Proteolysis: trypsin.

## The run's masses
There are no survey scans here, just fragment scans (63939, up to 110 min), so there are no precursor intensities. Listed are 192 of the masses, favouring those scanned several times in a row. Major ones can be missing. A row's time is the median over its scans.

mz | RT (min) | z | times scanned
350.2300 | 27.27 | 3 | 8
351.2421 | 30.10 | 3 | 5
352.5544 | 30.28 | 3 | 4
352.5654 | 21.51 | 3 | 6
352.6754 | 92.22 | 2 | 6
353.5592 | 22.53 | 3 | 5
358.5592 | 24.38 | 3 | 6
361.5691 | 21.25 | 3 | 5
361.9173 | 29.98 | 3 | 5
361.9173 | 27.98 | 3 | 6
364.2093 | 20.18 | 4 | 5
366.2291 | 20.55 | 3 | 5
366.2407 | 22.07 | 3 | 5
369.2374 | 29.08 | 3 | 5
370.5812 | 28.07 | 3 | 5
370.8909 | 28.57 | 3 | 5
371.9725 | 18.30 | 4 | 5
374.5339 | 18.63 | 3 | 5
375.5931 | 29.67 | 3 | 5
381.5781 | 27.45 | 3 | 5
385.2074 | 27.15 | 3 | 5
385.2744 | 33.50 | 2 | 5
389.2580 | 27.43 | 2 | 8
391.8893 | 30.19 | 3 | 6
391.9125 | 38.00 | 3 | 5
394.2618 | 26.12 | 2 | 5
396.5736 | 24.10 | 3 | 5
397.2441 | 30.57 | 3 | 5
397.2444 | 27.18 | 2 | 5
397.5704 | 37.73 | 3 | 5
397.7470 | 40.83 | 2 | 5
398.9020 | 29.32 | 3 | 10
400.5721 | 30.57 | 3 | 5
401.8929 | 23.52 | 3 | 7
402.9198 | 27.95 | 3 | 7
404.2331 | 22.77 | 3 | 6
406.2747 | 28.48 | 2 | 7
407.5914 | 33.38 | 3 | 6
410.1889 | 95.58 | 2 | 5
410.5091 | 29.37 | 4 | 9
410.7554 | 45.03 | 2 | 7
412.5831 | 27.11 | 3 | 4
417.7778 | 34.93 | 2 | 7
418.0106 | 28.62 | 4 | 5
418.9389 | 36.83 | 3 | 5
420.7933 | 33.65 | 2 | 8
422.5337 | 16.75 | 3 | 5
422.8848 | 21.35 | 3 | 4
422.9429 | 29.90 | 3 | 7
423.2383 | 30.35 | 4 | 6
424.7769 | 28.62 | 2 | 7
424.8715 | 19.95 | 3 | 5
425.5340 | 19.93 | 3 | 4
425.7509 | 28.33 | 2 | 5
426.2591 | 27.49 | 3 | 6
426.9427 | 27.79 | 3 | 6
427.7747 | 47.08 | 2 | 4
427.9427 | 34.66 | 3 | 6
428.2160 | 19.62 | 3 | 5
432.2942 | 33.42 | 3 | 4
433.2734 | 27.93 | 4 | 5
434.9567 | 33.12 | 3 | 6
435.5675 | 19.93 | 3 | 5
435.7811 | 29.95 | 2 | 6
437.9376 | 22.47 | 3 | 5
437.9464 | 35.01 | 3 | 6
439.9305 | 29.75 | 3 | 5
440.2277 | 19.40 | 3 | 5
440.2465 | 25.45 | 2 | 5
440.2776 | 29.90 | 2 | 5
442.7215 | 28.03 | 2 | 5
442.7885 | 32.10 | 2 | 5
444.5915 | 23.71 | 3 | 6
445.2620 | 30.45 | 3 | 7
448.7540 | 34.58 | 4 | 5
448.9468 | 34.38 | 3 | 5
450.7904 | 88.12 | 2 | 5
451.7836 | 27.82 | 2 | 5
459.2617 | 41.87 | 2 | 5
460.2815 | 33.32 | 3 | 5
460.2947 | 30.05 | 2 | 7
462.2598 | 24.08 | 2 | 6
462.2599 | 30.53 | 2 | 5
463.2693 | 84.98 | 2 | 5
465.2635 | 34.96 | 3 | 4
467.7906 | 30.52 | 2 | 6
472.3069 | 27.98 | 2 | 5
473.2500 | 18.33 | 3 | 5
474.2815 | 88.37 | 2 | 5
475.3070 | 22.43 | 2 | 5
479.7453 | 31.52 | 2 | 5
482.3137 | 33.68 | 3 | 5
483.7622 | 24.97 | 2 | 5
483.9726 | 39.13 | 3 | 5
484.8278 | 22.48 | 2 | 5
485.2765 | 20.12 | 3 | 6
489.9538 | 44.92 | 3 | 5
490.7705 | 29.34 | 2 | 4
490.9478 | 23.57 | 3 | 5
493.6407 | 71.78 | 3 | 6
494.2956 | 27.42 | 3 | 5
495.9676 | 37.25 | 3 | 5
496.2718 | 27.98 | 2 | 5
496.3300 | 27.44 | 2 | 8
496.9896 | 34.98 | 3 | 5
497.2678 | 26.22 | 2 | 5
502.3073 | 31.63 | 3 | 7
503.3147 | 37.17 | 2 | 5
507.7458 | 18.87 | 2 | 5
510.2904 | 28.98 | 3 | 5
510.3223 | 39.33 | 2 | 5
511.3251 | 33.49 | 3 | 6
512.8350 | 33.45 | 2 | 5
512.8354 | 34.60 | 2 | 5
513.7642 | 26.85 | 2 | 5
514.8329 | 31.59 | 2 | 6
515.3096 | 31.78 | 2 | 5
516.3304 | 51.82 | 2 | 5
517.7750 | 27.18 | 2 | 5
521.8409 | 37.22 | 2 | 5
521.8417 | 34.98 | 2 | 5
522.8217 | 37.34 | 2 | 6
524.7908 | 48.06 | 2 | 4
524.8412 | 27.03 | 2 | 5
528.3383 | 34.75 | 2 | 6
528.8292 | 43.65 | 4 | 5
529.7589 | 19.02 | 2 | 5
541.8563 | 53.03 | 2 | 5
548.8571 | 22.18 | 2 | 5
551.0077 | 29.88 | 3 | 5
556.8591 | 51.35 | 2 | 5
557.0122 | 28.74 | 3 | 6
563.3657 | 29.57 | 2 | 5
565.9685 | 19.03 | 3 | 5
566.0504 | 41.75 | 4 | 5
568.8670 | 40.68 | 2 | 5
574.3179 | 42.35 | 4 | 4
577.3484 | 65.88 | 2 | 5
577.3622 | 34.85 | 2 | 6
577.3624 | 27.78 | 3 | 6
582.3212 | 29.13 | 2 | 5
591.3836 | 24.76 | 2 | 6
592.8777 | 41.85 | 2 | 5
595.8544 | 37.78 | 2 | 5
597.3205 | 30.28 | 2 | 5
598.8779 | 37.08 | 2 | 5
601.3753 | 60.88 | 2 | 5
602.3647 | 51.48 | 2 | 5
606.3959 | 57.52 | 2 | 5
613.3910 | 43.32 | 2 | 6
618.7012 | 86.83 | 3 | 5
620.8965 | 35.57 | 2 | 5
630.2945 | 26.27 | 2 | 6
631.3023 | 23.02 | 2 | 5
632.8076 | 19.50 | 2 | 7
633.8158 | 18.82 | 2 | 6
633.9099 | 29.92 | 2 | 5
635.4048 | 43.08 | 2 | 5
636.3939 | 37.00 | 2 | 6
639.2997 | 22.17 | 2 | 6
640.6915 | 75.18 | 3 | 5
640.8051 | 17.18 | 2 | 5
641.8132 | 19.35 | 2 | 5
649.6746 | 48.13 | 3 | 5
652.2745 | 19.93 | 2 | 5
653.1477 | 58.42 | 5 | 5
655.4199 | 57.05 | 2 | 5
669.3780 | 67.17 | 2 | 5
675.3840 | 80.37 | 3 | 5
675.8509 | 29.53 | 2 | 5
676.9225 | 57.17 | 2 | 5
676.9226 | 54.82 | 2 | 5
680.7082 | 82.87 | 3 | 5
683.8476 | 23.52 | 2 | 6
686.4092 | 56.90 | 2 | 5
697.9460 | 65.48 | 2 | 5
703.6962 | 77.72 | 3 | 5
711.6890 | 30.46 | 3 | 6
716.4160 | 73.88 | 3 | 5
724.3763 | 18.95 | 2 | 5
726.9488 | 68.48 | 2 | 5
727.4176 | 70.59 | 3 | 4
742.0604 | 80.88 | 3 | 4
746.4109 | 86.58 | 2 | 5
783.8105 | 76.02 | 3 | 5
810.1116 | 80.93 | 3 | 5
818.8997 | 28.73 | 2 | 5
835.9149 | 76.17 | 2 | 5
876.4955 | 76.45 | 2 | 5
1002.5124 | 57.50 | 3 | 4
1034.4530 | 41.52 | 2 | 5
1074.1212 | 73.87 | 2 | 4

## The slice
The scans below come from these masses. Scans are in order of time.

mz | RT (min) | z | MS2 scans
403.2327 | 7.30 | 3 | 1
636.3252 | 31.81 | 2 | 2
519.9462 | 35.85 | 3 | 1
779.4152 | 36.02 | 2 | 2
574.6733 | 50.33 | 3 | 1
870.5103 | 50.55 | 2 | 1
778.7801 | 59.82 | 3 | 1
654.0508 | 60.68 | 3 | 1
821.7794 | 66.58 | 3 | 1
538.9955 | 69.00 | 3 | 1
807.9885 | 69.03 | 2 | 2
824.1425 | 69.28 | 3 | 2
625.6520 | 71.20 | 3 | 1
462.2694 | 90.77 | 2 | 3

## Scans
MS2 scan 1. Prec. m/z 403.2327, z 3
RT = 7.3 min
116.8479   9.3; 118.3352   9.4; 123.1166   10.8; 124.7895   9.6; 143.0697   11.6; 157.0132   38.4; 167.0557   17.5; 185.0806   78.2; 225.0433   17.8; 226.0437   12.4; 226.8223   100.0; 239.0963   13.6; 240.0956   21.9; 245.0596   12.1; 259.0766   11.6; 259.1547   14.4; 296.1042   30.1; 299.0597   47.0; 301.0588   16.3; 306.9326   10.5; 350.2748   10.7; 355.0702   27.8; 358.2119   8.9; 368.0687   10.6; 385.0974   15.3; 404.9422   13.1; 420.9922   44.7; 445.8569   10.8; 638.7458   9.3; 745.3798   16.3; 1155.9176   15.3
Peak labels: none
Suggested sequence: no confident match

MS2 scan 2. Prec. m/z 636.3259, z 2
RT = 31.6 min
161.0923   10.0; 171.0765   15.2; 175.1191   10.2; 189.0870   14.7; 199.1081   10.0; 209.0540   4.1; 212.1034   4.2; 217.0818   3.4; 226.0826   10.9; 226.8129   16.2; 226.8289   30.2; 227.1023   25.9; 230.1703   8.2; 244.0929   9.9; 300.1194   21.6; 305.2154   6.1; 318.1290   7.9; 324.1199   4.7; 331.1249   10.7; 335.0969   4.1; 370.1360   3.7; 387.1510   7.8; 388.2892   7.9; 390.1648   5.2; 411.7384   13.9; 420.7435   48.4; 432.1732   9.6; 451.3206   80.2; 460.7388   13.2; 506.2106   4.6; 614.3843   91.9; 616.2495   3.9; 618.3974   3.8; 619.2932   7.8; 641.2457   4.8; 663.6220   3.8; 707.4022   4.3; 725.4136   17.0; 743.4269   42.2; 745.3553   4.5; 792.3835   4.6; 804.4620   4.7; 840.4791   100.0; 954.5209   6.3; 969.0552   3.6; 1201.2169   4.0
Peak labels:
y1 +K(tmtpro): 451.32
y2 +Y: 614.38
y3 +E: 743.43
y4 +P: 840.48
y4(2+): 420.74
y5 +N: 954.52
b2 +TS: 189.09
b3 +E: 318.13
b4 +N: 432.17
y3-H2O: 725.41
y4-H2O(2+): 411.74
b2-H2O: 171.08
b3-H2O: 300.12
b6-NH3: 641.25
a2: 161.09
int PE-CO: 199.11
int NP: 212.10
int SE: 217.08
int EN-H2O: 226.08
int PE: 227.10
int EN: 244.09
int SEN: 331.12
int PEY: 390.16
tag ion: 305.22
Suggested sequence: TSENPEYK(tmtpro) (confidence 99%)

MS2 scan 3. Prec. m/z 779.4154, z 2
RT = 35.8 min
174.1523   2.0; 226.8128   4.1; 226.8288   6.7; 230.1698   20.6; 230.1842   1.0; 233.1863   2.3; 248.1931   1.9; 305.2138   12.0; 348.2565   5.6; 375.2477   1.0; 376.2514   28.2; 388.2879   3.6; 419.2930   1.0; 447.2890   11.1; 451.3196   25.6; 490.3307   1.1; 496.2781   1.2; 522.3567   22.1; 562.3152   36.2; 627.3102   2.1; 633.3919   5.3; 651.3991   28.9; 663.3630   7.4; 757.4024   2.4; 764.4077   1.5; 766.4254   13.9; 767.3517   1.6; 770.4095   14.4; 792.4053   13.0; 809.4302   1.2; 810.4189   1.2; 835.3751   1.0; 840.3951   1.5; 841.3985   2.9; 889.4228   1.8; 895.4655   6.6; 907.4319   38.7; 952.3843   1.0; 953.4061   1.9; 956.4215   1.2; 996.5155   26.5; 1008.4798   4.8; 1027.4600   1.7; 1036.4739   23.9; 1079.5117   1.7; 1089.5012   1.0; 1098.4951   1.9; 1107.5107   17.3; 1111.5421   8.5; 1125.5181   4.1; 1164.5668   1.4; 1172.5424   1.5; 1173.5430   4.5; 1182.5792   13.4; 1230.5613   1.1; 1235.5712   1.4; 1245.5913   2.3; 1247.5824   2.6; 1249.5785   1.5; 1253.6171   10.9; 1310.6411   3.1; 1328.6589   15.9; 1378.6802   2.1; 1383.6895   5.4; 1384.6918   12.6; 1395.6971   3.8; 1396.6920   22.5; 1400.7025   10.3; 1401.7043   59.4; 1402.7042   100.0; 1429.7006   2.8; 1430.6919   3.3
Peak labels:
y1 +K(tmtpro): 451.32
y2 +A: 522.36
y3 +E: 651.40
y4 +D: 766.43
y5 +E: 895.47
y6 +T: 996.52
y7 +D: 1111.54
y8 +A: 1182.58
b1 +(tmtpro)-A: 376.25
b2 +A: 447.29
b3 +D: 562.32
b4 +T: 663.36
b5 +E: 792.41
b6 +D: 907.43
b7 +E: 1036.47
b8 +A: 1107.51
y3-H2O: 633.39
y8-H2O: 1164.57
b6-H2O: 889.42
b8-H2O: 1089.50
a1: 348.26
a2: 419.29
a5: 764.41
a7: 1008.48
a8: 1079.51
precursor-H2O(2+): 770.41
tag ion: 305.21
Suggested sequence: (tmtpro)-AADTEDEAK(tmtpro) (confidence 99%)

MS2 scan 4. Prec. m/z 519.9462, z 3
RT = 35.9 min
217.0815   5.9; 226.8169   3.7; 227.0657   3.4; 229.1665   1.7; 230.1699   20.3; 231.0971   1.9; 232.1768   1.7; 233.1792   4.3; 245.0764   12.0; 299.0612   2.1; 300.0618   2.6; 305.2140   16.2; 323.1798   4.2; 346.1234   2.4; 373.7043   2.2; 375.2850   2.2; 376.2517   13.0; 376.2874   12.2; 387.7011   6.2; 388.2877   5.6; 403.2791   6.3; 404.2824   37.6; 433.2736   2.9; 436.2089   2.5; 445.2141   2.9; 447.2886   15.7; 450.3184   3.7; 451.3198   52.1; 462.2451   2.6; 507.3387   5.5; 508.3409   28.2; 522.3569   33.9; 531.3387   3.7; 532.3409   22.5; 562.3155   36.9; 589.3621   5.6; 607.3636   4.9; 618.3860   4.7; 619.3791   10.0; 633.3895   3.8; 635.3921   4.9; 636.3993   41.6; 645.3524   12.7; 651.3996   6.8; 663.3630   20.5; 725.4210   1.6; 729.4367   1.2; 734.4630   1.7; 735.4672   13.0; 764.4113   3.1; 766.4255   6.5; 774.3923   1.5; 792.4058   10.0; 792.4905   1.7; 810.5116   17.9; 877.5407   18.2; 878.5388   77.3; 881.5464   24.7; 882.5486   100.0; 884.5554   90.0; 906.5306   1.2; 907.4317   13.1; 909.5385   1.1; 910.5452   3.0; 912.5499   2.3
Same neutral mass as scan 3, at another charge and at about the same time. Recurring here: that scan's b3, b4, b5, b6, y1, y2, y3 and y4.
Peak labels:
y1 +K(tmtpro): 451.32
y2 +A: 522.36
y3 +E: 651.40
y4 +D: 766.43
b1 +(tmtpro)-A: 376.25
b2 +A: 447.29
b3 +D: 562.32
b4 +T: 663.36
b5 +E: 792.41
b6 +D: 907.43
y3-H2O: 633.39
b4-H2O: 645.35
b5-H2O: 774.39
a5: 764.41
int DTE: 346.12
tag ion: 305.21
Suggested sequence: (tmtpro)-AADTEDEAK(tmtpro) (confidence 99%)

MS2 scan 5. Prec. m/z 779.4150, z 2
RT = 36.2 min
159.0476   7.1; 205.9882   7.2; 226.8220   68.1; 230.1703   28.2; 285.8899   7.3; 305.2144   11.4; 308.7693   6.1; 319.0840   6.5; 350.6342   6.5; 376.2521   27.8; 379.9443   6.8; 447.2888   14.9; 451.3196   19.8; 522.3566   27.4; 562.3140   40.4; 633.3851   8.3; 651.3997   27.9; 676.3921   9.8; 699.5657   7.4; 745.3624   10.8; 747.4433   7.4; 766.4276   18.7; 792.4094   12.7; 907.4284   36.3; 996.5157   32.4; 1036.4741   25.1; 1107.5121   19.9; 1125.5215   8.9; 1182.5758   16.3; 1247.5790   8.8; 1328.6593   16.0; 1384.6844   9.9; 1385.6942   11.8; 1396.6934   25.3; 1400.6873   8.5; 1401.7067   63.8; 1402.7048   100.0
Same precursor as scan 3 and at about the same time. Shared peaks include that scan's b7, b8, y1, y2, y3, y4, y6 and y8.
Peak labels:
y1 +K(tmtpro): 451.32
y2 +A: 522.36
y3 +E: 651.40
y4 +D: 766.43
y6 +TE: 996.52
y8 +AD: 1182.58
b1 +(tmtpro)-A: 376.25
b2 +A: 447.29
b3 +D: 562.31
b5 +TE: 792.41
b6 +D: 907.43
b7 +E: 1036.47
b8 +A: 1107.51
y3-H2O: 633.39
tag ion: 305.21
Suggested sequence: (tmtpro)-AADTEDEAK(tmtpro) (confidence 99%)

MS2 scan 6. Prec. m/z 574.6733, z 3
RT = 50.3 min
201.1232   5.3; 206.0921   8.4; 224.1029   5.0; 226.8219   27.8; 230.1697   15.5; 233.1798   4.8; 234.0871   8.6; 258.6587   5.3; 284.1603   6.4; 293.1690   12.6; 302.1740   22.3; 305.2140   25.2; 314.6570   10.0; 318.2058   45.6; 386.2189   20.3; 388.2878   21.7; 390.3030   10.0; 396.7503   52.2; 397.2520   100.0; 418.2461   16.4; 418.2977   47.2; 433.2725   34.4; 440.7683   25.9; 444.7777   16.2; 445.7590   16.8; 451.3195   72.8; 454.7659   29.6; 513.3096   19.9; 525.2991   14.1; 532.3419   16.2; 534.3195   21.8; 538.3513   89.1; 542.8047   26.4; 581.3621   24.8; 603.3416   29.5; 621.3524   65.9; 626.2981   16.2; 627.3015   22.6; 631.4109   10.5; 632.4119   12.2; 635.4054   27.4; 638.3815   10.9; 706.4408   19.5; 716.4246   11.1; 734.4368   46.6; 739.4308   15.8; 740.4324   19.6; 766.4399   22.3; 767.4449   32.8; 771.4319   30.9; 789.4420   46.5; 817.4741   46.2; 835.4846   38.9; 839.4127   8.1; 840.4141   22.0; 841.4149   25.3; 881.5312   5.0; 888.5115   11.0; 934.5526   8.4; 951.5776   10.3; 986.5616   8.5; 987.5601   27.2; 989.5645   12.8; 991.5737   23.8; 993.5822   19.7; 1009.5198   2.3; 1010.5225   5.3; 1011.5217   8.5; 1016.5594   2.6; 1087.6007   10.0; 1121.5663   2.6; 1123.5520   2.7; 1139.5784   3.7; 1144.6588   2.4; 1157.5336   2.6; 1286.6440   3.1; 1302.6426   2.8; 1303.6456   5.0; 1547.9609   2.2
Peak labels: none
Suggested sequence: no confident match

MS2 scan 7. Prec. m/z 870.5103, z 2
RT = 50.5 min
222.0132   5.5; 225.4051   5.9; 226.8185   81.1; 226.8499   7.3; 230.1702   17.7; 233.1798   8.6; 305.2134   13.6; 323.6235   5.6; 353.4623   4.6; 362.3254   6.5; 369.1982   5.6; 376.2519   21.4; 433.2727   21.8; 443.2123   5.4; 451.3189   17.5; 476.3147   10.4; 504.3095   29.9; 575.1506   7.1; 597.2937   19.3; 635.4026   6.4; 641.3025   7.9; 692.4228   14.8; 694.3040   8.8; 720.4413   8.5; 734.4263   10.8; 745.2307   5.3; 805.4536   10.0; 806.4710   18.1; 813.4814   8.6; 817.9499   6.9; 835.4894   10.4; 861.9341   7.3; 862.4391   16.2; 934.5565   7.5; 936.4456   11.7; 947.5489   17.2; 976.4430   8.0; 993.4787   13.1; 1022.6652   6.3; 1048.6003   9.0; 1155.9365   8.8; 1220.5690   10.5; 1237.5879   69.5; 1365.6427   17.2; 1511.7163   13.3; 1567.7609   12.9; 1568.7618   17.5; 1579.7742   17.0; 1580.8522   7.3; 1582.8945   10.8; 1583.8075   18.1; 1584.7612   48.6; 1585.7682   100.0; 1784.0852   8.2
Peak labels:
y1 +K(tmtpro): 451.32
y3 +PS: 635.40
y4 +G: 692.42
y5 +N: 806.47
b1 +(tmtpro)-Q: 433.27
b4 +TSL: 734.43
b5 +T: 835.49
b6 +V: 934.56
b7 +N: 1048.60
tag ion: 305.21
Suggested sequence: (tmtpro)-QTSLTVNGPSK(tmtpro) (confidence 90%)
Probably co-isolated: (tmtpro)-AGAPFGPGANPMHGR (2+, m/z 870.95): y3 369.20, b3 504.31, y5 597.29, b6 805.45, y9 936.45, y12 1237.59, y14 1365.64

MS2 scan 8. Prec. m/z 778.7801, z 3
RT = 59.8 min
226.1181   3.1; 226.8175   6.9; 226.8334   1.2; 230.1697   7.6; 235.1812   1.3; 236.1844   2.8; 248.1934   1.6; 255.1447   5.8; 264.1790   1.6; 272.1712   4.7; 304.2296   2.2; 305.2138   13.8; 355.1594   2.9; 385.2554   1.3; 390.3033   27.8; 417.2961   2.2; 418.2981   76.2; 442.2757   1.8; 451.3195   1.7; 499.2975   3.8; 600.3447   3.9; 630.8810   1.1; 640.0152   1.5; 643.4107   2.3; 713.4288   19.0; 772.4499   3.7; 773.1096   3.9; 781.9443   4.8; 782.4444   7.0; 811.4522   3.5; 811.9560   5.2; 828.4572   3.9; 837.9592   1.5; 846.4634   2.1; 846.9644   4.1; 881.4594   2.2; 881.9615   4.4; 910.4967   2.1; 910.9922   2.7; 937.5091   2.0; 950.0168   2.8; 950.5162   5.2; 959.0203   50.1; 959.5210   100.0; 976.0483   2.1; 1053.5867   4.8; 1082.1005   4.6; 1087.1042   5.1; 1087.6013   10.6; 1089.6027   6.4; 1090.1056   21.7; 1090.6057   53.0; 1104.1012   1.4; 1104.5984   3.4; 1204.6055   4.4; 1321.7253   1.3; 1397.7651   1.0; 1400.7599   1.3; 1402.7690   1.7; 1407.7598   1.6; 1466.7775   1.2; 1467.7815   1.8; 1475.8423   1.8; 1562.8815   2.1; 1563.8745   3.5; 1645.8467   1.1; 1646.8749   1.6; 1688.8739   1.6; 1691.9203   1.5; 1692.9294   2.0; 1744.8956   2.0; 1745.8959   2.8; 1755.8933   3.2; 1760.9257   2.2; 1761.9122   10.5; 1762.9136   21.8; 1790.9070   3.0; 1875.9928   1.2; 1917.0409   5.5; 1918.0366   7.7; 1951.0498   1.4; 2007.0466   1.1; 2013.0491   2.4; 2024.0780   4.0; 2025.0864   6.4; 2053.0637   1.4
Peak labels:
y2 +PR: 272.17
y3 +L: 385.26
y4 +G: 442.28
y5 +G: 499.30
y6 +T: 600.34
y7 +I: 713.43
y8 +D: 828.46
y9(2+) +K(tmtpro): 630.88
y12 +GGT: 1475.84
y13 +S: 1562.88
y13(2+): 781.94
y14 +E: 1691.92
y14(2+): 846.46
y15(2+) +Q: 910.50
y16 +P: 1917.04
y16(2+): 959.02
b1 +(tmtpro)-I: 418.30
b3 +PQ: 643.41
b4 +E: 772.45
b10(2+): 811.45
y2-NH3: 255.14
y14-NH3(2+): 837.96
y16-H2O(2+): 950.02
a1: 390.30
precursor-NH3(3+): 773.11
int PQE: 355.16
tag ion: 305.21
y13(2+) iso1: 782.44
b10(2+) iso1: 811.96
y14(2+) iso1: 846.96
y15(2+) iso1: 910.99
y16-H2O(2+) iso1: 950.52
y16(2+) iso1: 959.52
y13 iso1: 1563.87
y14 iso1: 1692.93
y16 iso1: 1918.04
Suggested sequence: (tmtpro)-IPQESGGTK(tmtpro)DITGGLPR (confidence 99%)

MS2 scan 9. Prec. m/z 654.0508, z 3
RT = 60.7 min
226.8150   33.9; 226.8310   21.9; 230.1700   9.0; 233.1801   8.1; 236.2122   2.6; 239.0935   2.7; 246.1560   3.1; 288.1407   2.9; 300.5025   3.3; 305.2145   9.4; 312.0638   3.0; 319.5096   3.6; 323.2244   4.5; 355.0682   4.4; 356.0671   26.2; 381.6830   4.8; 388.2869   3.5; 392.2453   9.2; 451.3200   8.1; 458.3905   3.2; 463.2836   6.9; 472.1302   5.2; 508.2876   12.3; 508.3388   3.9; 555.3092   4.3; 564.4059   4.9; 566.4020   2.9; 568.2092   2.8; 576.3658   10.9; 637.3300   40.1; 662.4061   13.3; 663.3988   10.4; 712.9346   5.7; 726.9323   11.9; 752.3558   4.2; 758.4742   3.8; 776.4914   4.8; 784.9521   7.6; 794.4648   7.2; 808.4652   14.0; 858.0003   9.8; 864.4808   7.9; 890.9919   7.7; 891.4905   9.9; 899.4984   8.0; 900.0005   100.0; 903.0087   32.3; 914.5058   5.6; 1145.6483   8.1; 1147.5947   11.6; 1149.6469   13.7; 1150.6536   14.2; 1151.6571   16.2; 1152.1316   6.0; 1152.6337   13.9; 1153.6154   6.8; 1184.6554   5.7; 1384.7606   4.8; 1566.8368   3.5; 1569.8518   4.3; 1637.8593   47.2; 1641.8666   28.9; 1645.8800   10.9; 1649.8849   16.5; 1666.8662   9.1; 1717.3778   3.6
Peak labels:
y2 +AR: 246.16
y4 +YV: 508.29
y5 +E: 637.33
y6 +D: 752.36
y7 +K(tmtpro): 1184.66
y9 +SI: 1384.76
y11(2+) +AL: 784.95
b1 +(tmtpro)-S: 392.25
b2 +A: 463.28
b3 +L: 576.37
b4 +S: 663.40
b5 +I: 776.49
b7(2+) +K(tmtpro)D: 662.41
b8(2+) +E: 726.93
b9(2+) +Y: 808.47
b10(2+) +V: 858.00
b5-H2O: 758.47
tag ion: 305.21
Suggested sequence: (tmtpro)-SALSIK(tmtpro)DEYVAR (confidence 99%)

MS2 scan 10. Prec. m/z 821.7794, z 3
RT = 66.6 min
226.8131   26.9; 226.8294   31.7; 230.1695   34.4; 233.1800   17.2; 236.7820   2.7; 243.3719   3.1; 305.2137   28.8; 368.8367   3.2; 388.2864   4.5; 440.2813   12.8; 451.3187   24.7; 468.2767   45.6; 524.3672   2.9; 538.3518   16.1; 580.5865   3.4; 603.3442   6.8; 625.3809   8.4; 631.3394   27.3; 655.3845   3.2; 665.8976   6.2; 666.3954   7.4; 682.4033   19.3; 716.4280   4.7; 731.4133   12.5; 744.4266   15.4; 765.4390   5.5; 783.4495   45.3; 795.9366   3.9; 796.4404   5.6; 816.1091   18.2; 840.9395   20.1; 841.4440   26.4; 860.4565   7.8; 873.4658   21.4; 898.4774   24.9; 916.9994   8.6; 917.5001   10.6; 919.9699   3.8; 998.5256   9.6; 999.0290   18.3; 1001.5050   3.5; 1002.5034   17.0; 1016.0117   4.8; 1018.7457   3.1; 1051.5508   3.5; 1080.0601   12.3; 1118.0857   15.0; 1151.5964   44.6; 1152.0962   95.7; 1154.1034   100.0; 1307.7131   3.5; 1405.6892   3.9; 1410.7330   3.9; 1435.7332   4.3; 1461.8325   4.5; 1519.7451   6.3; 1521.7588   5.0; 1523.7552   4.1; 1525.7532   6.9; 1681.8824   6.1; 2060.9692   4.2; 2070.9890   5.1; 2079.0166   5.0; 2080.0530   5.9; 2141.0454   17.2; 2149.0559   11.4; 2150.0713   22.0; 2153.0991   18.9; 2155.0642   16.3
Peak labels:
y1 +K(tmtpro): 451.32
y2 +S: 538.35
y3 +S: 625.38
y4 +G: 682.40
y5 +T: 783.45
y6 +D: 898.48
y7(2+) +K(tmtpro): 665.90
y8 +M: 1461.83
y8(2+): 731.41
y9(2+) +E: 795.94
y10(2+) +E: 860.46
y11(2+) +L: 917.00
y12(2+) +Y: 998.53
b1 +(tmtpro)-Y: 468.28
b2 +Y: 631.34
b3 +L: 744.43
b4 +E: 873.47
b5 +E: 1002.50
b8(2+) +MK(tmtpro)D: 840.94
b10(2+) +TG: 919.97
y5-H2O: 765.44
a1: 440.28
a2: 603.34
a3: 716.43
precursor-NH3(3+): 816.11
tag ion: 305.21
y7(2+) iso1: 666.40
y9(2+) iso1: 796.44
b8(2+) iso1: 841.44
y11(2+) iso1: 917.50
y12(2+) iso1: 999.03
Suggested sequence: (tmtpro)-YYLEEMK(tmtpro)DTGSSK(tmtpro) (confidence 99%)

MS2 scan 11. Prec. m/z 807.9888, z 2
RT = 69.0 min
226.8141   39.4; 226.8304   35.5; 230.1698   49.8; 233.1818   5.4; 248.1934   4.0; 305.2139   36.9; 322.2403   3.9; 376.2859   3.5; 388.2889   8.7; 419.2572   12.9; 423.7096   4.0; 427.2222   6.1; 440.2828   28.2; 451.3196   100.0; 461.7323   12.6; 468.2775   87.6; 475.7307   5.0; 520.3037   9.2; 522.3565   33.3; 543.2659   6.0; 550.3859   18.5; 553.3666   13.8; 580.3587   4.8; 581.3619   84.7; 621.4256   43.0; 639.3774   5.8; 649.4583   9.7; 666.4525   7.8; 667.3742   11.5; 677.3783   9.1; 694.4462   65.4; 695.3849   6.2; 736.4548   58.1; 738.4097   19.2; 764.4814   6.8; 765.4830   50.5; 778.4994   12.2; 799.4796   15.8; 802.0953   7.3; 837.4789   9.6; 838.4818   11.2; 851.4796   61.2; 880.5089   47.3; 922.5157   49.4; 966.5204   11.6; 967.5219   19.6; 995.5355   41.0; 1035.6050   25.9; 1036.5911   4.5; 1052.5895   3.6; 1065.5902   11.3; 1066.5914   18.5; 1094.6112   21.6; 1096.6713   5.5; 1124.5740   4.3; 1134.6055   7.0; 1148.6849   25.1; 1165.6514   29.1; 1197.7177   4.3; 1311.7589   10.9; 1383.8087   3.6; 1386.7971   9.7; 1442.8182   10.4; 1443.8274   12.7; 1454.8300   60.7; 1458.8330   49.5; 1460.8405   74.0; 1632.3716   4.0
Peak labels:
y1 +K(tmtpro): 451.32
y2 +V: 550.39
y3 +V: 649.46
y4 +E: 778.50
b1 +(tmtpro)-N: 419.26
b2 +T: 520.30
b3 +F: 667.37
b4 +A: 738.41
b5 +V: 837.48
b6 +E: 966.52
b7 +V: 1065.59
a3: 639.38
precursor-NH3(2+): 799.48
tag ion: 305.21
Suggested sequence: (tmtpro)-NTFAVEVVK(tmtpro) (confidence 99%)

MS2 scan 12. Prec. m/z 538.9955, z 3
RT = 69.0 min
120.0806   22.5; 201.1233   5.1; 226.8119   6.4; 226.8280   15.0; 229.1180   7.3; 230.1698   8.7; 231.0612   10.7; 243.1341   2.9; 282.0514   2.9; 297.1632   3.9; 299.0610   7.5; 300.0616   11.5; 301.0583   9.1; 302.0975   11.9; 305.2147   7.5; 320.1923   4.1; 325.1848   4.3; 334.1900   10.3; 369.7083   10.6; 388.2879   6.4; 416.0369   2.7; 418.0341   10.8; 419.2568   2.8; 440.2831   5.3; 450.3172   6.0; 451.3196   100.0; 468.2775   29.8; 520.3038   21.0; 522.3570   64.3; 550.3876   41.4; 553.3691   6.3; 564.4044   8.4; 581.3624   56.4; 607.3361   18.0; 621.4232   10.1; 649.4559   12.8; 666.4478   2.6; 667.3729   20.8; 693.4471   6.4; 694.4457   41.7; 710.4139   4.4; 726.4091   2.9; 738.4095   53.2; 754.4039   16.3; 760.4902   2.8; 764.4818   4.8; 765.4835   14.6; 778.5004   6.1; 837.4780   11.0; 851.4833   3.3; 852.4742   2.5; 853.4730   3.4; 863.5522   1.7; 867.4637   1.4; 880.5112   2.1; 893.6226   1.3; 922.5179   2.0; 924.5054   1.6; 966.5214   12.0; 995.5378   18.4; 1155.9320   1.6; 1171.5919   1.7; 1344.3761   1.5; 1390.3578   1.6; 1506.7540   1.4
Same neutral mass as scan 11, at another charge and at about the same time. Recurring here: that scan's b3, b4, b5, b6, y1, y2, y3 and y4.
Peak labels:
y1 +K(tmtpro): 451.32
y2 +V: 550.39
y3 +V: 649.46
y4 +E: 778.50
b1 +(tmtpro)-N: 419.26
b2 +T: 520.30
b3 +F: 667.37
b4 +A: 738.41
b5 +V: 837.48
b6 +E: 966.52
y4-H2O: 760.49
a4: 710.41
Imm-F: 120.08
tag ion: 305.21
Suggested sequence: (tmtpro)-NTFAVEVVK(tmtpro) (confidence 99%)
Probably co-isolated: (tmtpro)-SNTFVAELK(tmtpro) (3+, m/z 539.66): y2 564.40, b3 607.34, y3 693.45, b4 754.40, y4 764.48, b5 853.47, y5 863.55, b6 924.51

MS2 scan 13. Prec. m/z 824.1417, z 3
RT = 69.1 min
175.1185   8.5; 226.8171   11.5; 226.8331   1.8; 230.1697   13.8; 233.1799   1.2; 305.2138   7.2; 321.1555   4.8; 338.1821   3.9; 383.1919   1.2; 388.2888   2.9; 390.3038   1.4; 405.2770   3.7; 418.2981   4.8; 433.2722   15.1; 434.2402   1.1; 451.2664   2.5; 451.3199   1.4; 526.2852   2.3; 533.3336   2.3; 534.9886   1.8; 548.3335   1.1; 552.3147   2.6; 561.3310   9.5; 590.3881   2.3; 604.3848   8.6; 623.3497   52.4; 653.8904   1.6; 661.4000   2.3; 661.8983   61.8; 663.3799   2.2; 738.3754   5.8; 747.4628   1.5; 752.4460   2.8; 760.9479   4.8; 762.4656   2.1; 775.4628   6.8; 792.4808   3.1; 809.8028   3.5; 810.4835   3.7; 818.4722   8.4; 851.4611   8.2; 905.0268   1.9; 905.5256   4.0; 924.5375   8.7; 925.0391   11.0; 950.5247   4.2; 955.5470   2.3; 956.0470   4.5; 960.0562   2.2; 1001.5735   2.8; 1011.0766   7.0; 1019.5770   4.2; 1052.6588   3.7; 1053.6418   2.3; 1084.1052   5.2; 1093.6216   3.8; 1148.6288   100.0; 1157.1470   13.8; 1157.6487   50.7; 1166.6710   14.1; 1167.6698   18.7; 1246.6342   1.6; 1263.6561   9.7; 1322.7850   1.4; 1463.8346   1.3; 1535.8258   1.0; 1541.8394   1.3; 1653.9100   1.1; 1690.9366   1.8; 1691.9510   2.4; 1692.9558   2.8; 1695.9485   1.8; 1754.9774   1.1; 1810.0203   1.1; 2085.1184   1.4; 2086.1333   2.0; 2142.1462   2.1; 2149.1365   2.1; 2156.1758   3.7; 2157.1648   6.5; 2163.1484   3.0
Peak labels:
y1 +R: 175.12
y2 +Y: 338.18
y3 +I: 451.27
y4 +T: 552.31
y5 +A: 623.35
y6 +D: 738.38
y7 +L: 851.46
y8 +V: 950.52
y10 +PT: 1148.63
y11 +D: 1263.66
y12 +K(tmtpro): 1695.95
y13(2+) +L: 905.03
y14(2+) +T: 955.55
y15(2+) +Q: 1019.58
b1 +(tmtpro)-Q: 433.27
b2 +Q: 561.33
b4 +TL: 775.46
b5(2+) +K(tmtpro): 604.38
b6 +D: 1322.79
b6(2+): 661.90
b8(2+) +PT: 760.95
b9(2+) +V: 810.48
b11(2+) +LD: 924.54
b12(2+) +A: 960.06
y2-NH3: 321.16
y3-NH3: 434.24
y11-NH3: 1246.63
b13-H2O(2+): 1001.57
a1: 405.28
a2: 533.33
a4: 747.46
precursor-NH3(3+): 818.47
int PTVLD: 526.29
int K(tmtpro)D: 548.33
int TLK(tmtpro)D: 762.47
tag ion: 305.21
y13(2+) iso1: 905.53
b11(2+) iso1: 925.04
y14(2+) iso1: 956.05
Suggested sequence: (tmtpro)-QQTLK(tmtpro)DPTVLDATIYR (confidence 99%)

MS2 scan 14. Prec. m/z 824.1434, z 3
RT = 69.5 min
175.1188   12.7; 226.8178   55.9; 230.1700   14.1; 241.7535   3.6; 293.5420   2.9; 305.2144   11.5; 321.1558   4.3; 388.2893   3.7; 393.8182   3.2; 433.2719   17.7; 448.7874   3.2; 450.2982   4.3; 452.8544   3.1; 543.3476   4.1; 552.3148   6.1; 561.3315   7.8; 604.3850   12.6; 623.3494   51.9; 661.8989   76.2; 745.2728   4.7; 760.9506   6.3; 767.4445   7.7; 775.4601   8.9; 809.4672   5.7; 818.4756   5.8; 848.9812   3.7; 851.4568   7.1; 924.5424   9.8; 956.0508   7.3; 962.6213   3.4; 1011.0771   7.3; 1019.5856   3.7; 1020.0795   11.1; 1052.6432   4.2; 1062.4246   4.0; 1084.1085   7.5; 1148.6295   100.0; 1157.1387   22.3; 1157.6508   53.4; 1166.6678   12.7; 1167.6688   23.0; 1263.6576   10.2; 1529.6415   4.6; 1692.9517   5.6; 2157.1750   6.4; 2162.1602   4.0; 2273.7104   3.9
The same precursor as scan 13 and at about the same time. Recurring here: that scan's b11(2+), y1, y4, y5, y7, y10, y11 and y15(2+).
Peak labels:
y1 +R: 175.12
y4 +TIY: 552.31
y5 +A: 623.35
y7 +LD: 851.46
y10 +PTV: 1148.63
y11 +D: 1263.66
y15(2+): 1019.59
b1 +(tmtpro)-Q: 433.27
b2 +Q: 561.33
b4 +TL: 775.46
b5(2+) +K(tmtpro): 604.39
b6(2+) +D: 661.90
b8(2+) +PT: 760.95
b11(2+) +VLD: 924.54
y2-NH3: 321.16
tag ion: 305.21
Suggested sequence: (tmtpro)-QQTLK(tmtpro)DPTVLDATIYR (confidence 99%)

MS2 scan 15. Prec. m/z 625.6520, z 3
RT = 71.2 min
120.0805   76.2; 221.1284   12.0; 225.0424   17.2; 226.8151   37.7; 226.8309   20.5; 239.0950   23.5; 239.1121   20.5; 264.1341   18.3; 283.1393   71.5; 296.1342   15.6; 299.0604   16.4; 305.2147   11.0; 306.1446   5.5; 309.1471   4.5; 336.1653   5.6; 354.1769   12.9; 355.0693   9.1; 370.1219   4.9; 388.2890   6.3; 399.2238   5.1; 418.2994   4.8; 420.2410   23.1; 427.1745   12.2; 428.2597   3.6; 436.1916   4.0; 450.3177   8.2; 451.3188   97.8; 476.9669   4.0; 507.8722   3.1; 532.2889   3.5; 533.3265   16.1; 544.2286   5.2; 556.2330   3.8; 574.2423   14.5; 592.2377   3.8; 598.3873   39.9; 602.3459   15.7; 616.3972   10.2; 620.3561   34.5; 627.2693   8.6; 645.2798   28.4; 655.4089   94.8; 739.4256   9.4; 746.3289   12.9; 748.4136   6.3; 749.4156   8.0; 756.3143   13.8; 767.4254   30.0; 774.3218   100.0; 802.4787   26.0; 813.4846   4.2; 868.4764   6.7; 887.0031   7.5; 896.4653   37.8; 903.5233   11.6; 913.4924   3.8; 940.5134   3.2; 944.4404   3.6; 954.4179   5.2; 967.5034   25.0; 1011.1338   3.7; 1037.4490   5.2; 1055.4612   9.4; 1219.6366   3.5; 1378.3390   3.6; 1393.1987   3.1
Peak labels:
y1 +K(tmtpro): 451.32
y2 +F: 598.39
y3 +G: 655.41
y4 +F: 802.48
y5 +T: 903.52
b2 +TH: 239.11
b3 +G: 296.13
b4 +M: 427.17
b5 +F: 574.24
b6 +A: 645.28
b7 +E: 774.32
b8(2+) +P: 436.19
b5-H2O: 556.23
b6-H2O: 627.27
b7-H2O: 756.31
b9-H2O: 954.42
b10-H2O: 1055.46
a7: 746.33
int TFG: 306.14
Imm-F: 120.08
tag ion: 305.21
Suggested sequence: THGMFAEPTTFGFK(tmtpro) (confidence 99%)

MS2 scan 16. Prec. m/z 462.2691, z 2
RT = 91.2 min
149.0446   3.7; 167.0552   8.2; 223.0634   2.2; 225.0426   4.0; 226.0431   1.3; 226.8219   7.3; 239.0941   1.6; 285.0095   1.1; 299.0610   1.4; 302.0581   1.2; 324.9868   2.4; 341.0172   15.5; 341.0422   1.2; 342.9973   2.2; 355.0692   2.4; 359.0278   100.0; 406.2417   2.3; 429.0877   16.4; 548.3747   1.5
Peak labels: none
Suggested sequence: no confident match

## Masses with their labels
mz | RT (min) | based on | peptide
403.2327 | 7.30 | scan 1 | unknown
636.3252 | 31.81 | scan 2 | TSENPEYK(tmtpro)
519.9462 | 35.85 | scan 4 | (tmtpro)-AADTEDEAK(tmtpro)
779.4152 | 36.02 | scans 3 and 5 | (tmtpro)-AADTEDEAK(tmtpro)
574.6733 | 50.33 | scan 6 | unknown
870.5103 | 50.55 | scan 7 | (tmtpro)-QTSLTVNGPSK(tmtpro)
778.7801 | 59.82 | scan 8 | (tmtpro)-IPQESGGTK(tmtpro)DITGGLPR
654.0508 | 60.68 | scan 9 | (tmtpro)-SALSIK(tmtpro)DEYVAR
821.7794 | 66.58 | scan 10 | (tmtpro)-YYLEEMK(tmtpro)DTGSSK(tmtpro)
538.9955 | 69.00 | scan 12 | (tmtpro)-NTFAVEVVK(tmtpro)
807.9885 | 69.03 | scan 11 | (tmtpro)-NTFAVEVVK(tmtpro)
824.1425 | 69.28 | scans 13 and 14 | (tmtpro)-QQTLK(tmtpro)DPTVLDATIYR
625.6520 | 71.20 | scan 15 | THGMFAEPTTFGFK(tmtpro)
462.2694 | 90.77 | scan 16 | unknown